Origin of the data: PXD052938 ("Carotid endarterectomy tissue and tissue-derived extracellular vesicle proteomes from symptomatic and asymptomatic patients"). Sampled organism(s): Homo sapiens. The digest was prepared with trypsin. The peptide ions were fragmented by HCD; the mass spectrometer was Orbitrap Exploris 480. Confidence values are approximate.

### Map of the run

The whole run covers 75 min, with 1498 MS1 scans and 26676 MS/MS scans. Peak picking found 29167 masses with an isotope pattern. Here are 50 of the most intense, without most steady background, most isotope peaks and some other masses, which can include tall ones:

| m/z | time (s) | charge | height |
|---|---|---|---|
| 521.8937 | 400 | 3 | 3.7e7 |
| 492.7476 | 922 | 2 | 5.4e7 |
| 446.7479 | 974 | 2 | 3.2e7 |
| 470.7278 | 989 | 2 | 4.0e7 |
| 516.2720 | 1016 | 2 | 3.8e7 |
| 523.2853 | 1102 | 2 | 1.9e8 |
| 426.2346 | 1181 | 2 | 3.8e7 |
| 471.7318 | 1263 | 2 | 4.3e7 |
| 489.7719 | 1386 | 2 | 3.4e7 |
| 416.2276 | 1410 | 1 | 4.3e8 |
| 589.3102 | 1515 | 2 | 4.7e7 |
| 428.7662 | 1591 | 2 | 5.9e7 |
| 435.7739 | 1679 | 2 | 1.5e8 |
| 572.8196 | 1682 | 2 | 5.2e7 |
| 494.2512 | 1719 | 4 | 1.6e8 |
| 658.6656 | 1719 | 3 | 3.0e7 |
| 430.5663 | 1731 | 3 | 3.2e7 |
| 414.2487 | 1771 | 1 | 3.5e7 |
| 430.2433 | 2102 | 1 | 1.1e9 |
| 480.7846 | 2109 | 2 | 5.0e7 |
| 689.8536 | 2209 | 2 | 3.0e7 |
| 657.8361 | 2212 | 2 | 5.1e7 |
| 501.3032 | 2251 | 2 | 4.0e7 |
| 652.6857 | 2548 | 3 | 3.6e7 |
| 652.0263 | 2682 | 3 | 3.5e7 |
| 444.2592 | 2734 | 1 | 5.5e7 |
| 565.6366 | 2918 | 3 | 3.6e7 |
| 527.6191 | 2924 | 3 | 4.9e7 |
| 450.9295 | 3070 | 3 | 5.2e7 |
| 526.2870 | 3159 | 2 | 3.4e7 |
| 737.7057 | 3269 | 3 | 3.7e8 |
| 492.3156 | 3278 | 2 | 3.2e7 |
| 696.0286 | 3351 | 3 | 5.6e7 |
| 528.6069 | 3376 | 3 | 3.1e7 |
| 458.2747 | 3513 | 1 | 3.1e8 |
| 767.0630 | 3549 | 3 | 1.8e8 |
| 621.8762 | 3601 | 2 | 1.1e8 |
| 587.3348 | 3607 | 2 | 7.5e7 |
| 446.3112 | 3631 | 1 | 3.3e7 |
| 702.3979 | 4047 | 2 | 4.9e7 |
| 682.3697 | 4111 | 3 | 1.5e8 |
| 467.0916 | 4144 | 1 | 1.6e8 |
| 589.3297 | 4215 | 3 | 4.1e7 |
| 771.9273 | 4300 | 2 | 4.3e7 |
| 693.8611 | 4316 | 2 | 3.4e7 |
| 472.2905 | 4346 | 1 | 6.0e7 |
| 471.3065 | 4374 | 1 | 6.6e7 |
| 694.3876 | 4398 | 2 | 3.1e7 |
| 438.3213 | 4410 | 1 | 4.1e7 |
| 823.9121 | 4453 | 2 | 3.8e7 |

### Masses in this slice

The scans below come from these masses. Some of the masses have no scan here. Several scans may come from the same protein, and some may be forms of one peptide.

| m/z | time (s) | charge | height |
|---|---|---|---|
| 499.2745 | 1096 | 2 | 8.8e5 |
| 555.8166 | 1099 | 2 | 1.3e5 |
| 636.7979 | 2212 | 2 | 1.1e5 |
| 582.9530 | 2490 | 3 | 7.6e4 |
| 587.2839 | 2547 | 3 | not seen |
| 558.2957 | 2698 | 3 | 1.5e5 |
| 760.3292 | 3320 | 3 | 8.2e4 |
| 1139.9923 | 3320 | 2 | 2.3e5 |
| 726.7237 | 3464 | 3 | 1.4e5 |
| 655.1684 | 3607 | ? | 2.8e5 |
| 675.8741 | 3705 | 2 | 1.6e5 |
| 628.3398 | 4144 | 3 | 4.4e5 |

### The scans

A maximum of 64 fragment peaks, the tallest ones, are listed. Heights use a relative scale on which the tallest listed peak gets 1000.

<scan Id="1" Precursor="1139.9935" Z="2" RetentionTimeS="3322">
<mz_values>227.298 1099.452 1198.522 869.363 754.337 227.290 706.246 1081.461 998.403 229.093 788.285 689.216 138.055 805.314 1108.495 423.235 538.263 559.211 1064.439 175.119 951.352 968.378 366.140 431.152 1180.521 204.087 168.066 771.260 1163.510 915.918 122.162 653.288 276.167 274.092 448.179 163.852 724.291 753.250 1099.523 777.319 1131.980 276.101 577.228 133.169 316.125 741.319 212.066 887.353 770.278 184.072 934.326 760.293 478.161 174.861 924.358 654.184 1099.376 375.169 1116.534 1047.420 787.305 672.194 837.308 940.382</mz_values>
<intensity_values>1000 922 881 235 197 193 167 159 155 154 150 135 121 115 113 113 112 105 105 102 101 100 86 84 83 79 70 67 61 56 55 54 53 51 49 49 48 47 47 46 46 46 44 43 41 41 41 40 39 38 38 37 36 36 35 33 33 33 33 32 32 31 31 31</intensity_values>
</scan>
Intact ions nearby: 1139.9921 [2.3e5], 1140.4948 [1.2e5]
Possible peptides:
  NNSDQM[Oxidation]VYIVTEDTDDFTR (prob. 0.99)
Protein: Phospholipid scramblase 4 (PLSCR4, Q9NRQ2)
Fragment annotation: y1+ 175.12 | b2-NH3+ 212.07 | b2+ 229.09 | internal-QM[Oxidation] 276.10 | y2+ 276.17 | b3+ 316.13 | internal-QM[Oxidation]V 375.17 | y3+ 423.24 | b4+ 431.15 | internal-SDQM[Oxidation] 478.16 | y4+ 538.26 | b5+ 559.21 | y5+ 653.29 | b6-NH3+ 689.22 | b6+ 706.25 | b7-CH4SO+ 741.32 | y6+ 754.34 | a7+ 777.32 | b7-H2O+ 787.31 | b7-NH3+ 788.29 | b7+ 805.31 | y7+ 869.36 | y15-H2O++ 915.92 | a8+ 940.38 | b8-NH3+ 951.35 | b8+ 968.38 | y8+ 998.40 | b9-NH3+ 1064.44 | b9+ 1081.46 | y9+ 1099.45 | b10-CH4SO+ 1116.53 | b10-NH3+ 1163.51 | b10+ 1180.52 | y10+ 1198.52

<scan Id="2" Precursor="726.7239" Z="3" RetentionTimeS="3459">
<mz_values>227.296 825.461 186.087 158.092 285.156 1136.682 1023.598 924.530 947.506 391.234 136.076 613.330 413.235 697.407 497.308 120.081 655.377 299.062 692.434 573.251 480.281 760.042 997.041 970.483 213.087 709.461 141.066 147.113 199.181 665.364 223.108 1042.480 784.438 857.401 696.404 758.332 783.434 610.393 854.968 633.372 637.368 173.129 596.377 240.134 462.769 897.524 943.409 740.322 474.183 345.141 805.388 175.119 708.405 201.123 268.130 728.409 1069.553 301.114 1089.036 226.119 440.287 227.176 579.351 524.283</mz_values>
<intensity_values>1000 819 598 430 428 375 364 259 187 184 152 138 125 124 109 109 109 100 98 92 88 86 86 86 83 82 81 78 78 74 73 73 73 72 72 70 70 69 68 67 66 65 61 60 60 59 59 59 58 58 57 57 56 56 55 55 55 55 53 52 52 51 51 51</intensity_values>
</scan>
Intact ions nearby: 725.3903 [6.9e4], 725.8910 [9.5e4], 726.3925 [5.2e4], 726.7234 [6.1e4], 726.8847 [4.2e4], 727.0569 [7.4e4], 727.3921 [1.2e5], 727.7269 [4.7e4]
Possible peptides:
  NAVGQDTQEVIVVPHSLPFK (prob. 0.99)
Protein: Platelet-derived growth factor receptor beta (PDGFRB, P09619)
Fragment annotation: imm(F) 120.08 | y1+ 147.11 | a2+ 158.09 | internal-SL-CO 173.13 | b2+ 186.09 | internal-SL 201.12 | b3-NH3+ 268.13 | b3+ 285.16 | internal-GQD 301.11 | internal-QDT 345.14 | y3+ 391.23 | y7++ 413.24 | y8++ 462.77 | internal-DTQE 474.18 | y6+ 728.41 | y7+ 825.46 | y15++ 854.97 | y8+ 924.53 | b9+ 943.41 | y17++ 947.51 | y18++ 997.04 | y9+ 1023.60 | b10+ 1042.48 | y10+ 1136.68

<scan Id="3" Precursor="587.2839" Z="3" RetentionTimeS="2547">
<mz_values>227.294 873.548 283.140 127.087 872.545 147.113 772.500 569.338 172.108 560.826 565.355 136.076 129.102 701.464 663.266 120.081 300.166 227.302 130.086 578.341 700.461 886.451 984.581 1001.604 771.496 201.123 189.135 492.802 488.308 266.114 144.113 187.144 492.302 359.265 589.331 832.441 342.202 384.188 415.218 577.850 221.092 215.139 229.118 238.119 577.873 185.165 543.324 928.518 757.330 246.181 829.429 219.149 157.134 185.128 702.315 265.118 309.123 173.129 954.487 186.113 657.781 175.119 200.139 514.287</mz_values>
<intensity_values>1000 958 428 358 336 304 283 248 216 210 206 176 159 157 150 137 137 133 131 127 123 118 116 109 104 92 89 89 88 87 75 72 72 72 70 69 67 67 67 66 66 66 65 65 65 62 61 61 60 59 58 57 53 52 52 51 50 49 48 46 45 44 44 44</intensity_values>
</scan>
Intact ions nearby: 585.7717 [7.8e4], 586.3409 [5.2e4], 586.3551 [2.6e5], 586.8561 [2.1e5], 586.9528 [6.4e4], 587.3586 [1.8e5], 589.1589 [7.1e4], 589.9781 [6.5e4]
Possible peptides:
  KM[Oxidation]EEEPLGPDLEDLK as its M+1 isotope (prob. 0.55)
  anything else (prob. 0.45)
Protein: Dystrophin (DMD, P11532), if the peptide is right
Fragment annotation: y1-H2O+ 129.10 | y1-NH3+ 130.09 | y1+ 147.11 | y7++ 415.22 | b5+ 663.27 | y7+ 829.43 | y8+ 886.45

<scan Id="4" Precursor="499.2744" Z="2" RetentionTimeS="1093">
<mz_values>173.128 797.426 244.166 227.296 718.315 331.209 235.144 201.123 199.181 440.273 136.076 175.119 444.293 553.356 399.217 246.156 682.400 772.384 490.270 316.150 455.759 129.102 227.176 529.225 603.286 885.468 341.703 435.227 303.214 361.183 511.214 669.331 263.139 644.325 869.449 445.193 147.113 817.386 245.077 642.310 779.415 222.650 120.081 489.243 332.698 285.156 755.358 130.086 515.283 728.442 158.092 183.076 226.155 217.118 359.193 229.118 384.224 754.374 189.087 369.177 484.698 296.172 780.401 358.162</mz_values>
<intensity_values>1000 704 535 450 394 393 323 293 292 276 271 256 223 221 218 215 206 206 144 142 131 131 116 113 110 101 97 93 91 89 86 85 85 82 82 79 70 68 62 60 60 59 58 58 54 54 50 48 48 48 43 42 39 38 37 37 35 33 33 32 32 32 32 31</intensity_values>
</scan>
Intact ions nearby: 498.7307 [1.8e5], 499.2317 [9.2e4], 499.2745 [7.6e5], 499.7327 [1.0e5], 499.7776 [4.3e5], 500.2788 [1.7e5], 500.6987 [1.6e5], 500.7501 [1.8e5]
Possible peptides:
  SLDELHRK (prob. 0.99)
Protein: Sodium/potassium-transporting ATPase subunit alpha-1 (ATP1A1, P05023)
Fragment annotation: y1-H2O+ 129.10 | y1-NH3+ 130.09 | y1+ 147.11 | a2+ 173.13 | b2+ 201.12 | internal-LD 229.12 | internal-DE 245.08 | y2+ 303.21 | b3+ 316.15 | y5-H2O++ 332.70 | y5++ 341.70 | internal-LDE 358.16 | y6++ 399.22 | y3+ 440.27 | b4+ 445.19 | y7++ 455.76 | prec-H2O++ 490.27 | y4+ 553.36 | y5+ 682.40 | y6-H2O+ 779.42 | y6-NH3+ 780.40 | y6+ 797.43

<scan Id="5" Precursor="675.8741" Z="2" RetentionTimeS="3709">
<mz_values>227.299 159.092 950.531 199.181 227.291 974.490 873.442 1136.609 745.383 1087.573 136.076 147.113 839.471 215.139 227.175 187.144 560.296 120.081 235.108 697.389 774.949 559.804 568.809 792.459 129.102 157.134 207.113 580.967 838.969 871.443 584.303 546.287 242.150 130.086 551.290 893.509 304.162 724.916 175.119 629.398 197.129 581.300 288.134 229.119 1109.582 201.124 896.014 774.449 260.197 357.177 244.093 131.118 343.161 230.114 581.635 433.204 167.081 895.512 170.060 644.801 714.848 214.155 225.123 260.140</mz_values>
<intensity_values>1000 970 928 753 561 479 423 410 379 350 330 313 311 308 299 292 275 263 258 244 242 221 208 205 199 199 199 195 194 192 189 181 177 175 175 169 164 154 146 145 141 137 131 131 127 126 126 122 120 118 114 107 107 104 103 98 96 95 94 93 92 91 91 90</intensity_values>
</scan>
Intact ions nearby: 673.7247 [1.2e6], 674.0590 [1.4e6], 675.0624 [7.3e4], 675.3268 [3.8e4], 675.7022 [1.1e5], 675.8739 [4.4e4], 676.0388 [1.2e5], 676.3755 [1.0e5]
Possible peptides:
  LTWGTYQQLLK (prob. 0.99)
Protein: Golgi-associated kinase 1B (GASK1B, Q6UWH4)
Fragment annotation: y1-H2O+ 129.10 | y1-NH3+ 130.09 | imm(Y) 136.08 | y1+ 147.11 | imm(W) 159.09 | a2+ 187.14 | b2-H2O+ 197.13 | b2+ 215.14 | y2+ 260.20 | y9-H2O++ 559.80 | y9-NH3++ 560.30 | y9++ 568.81 | y5+ 629.40 | y6+ 792.46 | y7+ 893.51 | y8+ 950.53 | y9+ 1136.61
Probably mixed in: IIGAVDQIQLTQAQLEER, 3+, precursor 675.70. Ions: y1+ 175.12 | b2+ 227.18 | y2+ 304.16 | y3+ 433.20 | y4+ 546.29 | b7+ 697.39 | y6+ 745.38 | y7+ 873.44 | y8+ 974.49 | y9+ 1087.57

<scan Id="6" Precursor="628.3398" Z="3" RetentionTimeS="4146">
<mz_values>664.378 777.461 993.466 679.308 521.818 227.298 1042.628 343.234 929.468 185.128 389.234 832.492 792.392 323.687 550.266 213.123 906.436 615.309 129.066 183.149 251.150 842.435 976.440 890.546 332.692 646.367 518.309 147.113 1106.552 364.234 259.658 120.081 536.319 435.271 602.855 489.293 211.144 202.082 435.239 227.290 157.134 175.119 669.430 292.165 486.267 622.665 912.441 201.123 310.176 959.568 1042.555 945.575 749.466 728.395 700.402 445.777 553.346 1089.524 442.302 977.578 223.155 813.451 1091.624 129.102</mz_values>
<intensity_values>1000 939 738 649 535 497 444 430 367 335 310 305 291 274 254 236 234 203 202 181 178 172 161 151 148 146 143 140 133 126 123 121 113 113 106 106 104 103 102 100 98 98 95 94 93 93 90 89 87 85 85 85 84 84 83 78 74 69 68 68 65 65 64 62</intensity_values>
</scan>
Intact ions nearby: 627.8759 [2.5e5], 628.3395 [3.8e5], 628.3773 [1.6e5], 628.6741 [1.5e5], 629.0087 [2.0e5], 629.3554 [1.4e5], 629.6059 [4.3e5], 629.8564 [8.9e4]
Possible peptides:
  HLIATQLLSNLEDIM[Oxidation]R (prob. 0.99)
Protein: Adhesion G protein-coupled receptor E5 (ADGRE5, P48960)
Fragment annotation: internal-IA-CO 157.13 | y1+ 175.12 | internal-IA 185.13 | internal-LS 201.12 | internal-SN 202.08 | a2+ 223.16 | b2+ 251.15 | b5-H2O++ 259.66 | b6-H2O++ 323.69 | b6++ 332.69 | b3+ 364.23 | b7++ 389.23 | y3+ 435.24 | b4+ 435.27 | b8++ 445.78 | y4-CH4SO+ 486.27 | b9++ 489.29 | b5-H2O+ 518.31 | b5+ 536.32 | y4+ 550.27 | b11++ 602.86 | y5-CH4SO+ 615.31 | prec-NH3+++ 622.67 | b6-H2O+ 646.37 | b6+ 664.38 | y5+ 679.31 | y6-CH4SO+ 728.40 | a7+ 749.47 | b7+ 777.46 | y6+ 792.39 | y7-CH4SO+ 842.44 | b8+ 890.55 | y7+ 906.44 | y8-CH4SO+ 929.47 | b9-H2O+ 959.57 | y8-NH3+ 976.44 | b9+ 977.58 | y8+ 993.47 | y9-CH4SO+ 1042.56 | y9-NH3+ 1089.52 | b10+ 1091.62 | y9+ 1106.55

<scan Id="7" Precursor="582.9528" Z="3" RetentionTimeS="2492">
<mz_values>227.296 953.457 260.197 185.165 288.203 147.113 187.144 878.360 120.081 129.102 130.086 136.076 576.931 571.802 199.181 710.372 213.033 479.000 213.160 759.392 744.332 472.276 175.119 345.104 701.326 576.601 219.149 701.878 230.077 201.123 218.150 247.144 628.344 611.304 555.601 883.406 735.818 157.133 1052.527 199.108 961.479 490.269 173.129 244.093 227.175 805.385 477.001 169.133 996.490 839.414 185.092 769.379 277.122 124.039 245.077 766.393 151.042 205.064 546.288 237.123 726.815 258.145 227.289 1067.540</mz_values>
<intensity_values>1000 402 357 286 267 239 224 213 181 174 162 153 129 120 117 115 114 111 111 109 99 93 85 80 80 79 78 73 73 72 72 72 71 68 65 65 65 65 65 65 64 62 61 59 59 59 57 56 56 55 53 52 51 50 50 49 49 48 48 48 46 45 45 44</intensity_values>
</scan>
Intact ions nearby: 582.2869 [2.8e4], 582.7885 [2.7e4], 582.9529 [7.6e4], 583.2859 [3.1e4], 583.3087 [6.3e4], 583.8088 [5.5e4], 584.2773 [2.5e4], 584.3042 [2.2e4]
Possible peptides:
  DNDFIYHDRVPDLK (prob. 0.99)
Protein: Programmed cell death 6-interacting protein (PDCD6IP, Q8WUM4)
Fragment annotation: imm(F) 120.08 | y1-H2O+ 129.10 | y1-NH3+ 130.09 | imm(Y) 136.08 | y1+ 147.11 | b2+ 230.08 | y2+ 260.20 | b3+ 345.10 | y4+ 472.28 | y8++ 490.27 | y9++ 571.80 | y10++ 628.34 | y11++ 701.88 | b12-NH3++ 735.82 | b12++ 744.33 | y12++ 759.39

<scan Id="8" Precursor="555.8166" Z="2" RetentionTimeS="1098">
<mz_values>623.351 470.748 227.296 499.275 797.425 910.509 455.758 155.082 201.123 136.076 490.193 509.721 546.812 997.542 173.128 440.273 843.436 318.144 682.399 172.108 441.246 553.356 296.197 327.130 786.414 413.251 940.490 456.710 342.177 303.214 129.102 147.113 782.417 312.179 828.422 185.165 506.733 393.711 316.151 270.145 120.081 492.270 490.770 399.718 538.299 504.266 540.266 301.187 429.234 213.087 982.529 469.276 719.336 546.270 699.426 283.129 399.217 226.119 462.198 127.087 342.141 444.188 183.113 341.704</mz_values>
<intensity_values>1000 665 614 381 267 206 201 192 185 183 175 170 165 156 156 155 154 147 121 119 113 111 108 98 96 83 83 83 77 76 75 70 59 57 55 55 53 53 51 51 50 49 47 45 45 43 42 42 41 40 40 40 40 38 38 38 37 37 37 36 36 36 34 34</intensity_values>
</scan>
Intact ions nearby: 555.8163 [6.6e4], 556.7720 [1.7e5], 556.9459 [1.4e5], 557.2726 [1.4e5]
Relative to scan 4, the neutral mass is about 113.08 Da heavier. The peaks in common include scan 4's y2+, y3+, y4+, y5+, y5++, y6+, y6++ and y7++. Moved by the same mass: scan 4's b3+ to 429.23 (b4+ here).
Possible peptides:
  LSLDELHRK (prob. 0.99)
Protein: Sodium/potassium-transporting ATPase subunit alpha-1 (ATP1A1, P05023)
Fragment annotation: y1-H2O+ 129.10 | y1+ 147.11 | a2+ 173.13 | b2-H2O+ 183.11 | b2+ 201.12 | b3-H2O+ 296.20 | y2+ 303.21 | internal-SLD 316.15 | y5++ 341.70 | y6++ 399.22 | b4+ 429.23 | y3+ 440.27 | y7++ 455.76 | y8++ 499.28 | b5-H2O+ 540.27 | prec-H2O++ 546.81 | y4+ 553.36 | y5+ 682.40 | y6+ 797.43 | y7+ 910.51 | y8+ 997.54
Probably mixed in: GDPGYPGPAGPK, 2+, precursor 556.77. Ions: y3+ 301.19 | b4+ 327.13 | y5+ 469.28 | b5+ 490.19 | y7+ 623.35 | y8+ 786.41 | y9+ 843.44 | y10+ 940.49

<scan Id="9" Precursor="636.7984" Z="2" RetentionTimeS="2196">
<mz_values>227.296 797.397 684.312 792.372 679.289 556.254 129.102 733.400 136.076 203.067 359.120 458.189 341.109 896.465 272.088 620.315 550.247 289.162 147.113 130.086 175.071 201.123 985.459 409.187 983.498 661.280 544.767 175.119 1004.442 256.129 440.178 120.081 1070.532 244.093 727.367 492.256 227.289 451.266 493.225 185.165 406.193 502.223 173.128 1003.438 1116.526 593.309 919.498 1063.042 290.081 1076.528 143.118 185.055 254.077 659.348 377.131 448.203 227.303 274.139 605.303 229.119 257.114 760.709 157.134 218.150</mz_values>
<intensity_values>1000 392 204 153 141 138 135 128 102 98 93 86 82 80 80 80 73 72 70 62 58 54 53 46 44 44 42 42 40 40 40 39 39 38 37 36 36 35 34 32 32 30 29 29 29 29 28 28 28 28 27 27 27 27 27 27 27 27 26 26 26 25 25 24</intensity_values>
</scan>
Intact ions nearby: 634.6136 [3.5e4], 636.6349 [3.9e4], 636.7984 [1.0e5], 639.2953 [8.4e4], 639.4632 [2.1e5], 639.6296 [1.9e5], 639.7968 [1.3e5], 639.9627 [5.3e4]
Possible peptides:
  DSSSVIQFM[Oxidation]SR (prob. 0.99)
Protein: Integrin alpha-9 (ITGA9, Q13797)
Fragment annotation: imm(F) 120.08 | a2+ 175.07 | y1+ 175.12 | b2-H2O+ 185.06 | b2+ 203.07 | internal-SSV-H2O 256.13 | b3-H2O+ 272.09 | internal-SSV 274.14 | b4-H2O+ 359.12 | b4+ 377.13 | y3+ 409.19 | b5-H2O+ 458.19 | y8++ 492.26 | y4+ 556.25 | y5-CH4SO+ 620.32 | y5+ 684.31 | y6-CH4SO+ 733.40 | y6+ 797.40 | y7+ 896.47 | y8-CH4SO+ 919.50 | y8+ 983.50 | y9+ 1070.53

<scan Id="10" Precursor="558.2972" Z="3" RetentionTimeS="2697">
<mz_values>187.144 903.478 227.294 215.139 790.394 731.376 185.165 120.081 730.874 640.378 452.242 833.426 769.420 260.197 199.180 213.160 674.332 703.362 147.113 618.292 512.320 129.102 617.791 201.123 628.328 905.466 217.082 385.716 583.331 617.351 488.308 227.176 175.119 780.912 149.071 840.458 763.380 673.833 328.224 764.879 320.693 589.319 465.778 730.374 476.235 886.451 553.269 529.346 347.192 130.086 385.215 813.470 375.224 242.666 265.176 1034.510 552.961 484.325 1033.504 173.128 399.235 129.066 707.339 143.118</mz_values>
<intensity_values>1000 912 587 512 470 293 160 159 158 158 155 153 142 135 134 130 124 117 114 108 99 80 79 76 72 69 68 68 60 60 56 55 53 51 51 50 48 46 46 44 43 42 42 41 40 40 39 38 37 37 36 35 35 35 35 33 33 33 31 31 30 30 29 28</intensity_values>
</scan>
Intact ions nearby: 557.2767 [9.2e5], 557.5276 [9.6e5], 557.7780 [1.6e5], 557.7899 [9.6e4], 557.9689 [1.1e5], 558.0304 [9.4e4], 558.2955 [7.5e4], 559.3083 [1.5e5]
Possible peptides:
  LRELQEATDELDLK (prob. 0.99)
Protein: Dystrophin (DMD, P11532)
Fragment annotation: y1-H2O+ 129.10 | y1-NH3+ 130.09 | y1+ 147.11 | y2+ 260.20 | b5++ 320.69 | y3+ 375.22 | b6++ 385.22 | b3+ 399.24 | a4+ 484.33 | y4+ 488.31 | b4+ 512.32 | y5+ 617.35 | b5+ 640.38 | b6+ 769.42 | y7+ 833.43 | b7+ 840.46 | y8-H2O+ 886.45 | y9+ 1033.50 | y9+ iso1 1034.51

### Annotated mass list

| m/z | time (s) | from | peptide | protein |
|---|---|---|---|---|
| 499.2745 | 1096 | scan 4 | SLDELHRK | ATP1A1 |
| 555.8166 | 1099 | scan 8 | LSLDELHRK | ATP1A1 |
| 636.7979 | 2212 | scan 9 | DSSSVIQFM[Oxidation]SR | ITGA9 |
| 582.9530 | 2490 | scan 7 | DNDFIYHDRVPDLK | PDCD6IP |
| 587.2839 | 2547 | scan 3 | KM[Oxidation]EEEPLGPDLEDLK as its M+1 isotope (uncertain) | DMD, if the peptide is right |
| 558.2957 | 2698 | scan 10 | LRELQEATDELDLK | DMD |
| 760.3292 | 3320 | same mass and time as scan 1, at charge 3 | NNSDQM[Oxidation]VYIVTEDTDDFTR | PLSCR4 |
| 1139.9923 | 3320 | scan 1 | NNSDQM[Oxidation]VYIVTEDTDDFTR | PLSCR4 |
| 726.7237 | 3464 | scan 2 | NAVGQDTQEVIVVPHSLPFK | PDGFRB |
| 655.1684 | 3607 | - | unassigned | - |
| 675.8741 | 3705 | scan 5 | LTWGTYQQLLK | GASK1B |
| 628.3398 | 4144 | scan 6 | HLIATQLLSNLEDIM[Oxidation]R | ADGRE5 |

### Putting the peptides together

- Scans 4 and 8: 2 peptides of Sodium/potassium-transporting ATPase subunit alpha-1 (ATP1A1, P05023). These scans cover residues 46-54 of its 1023 residues.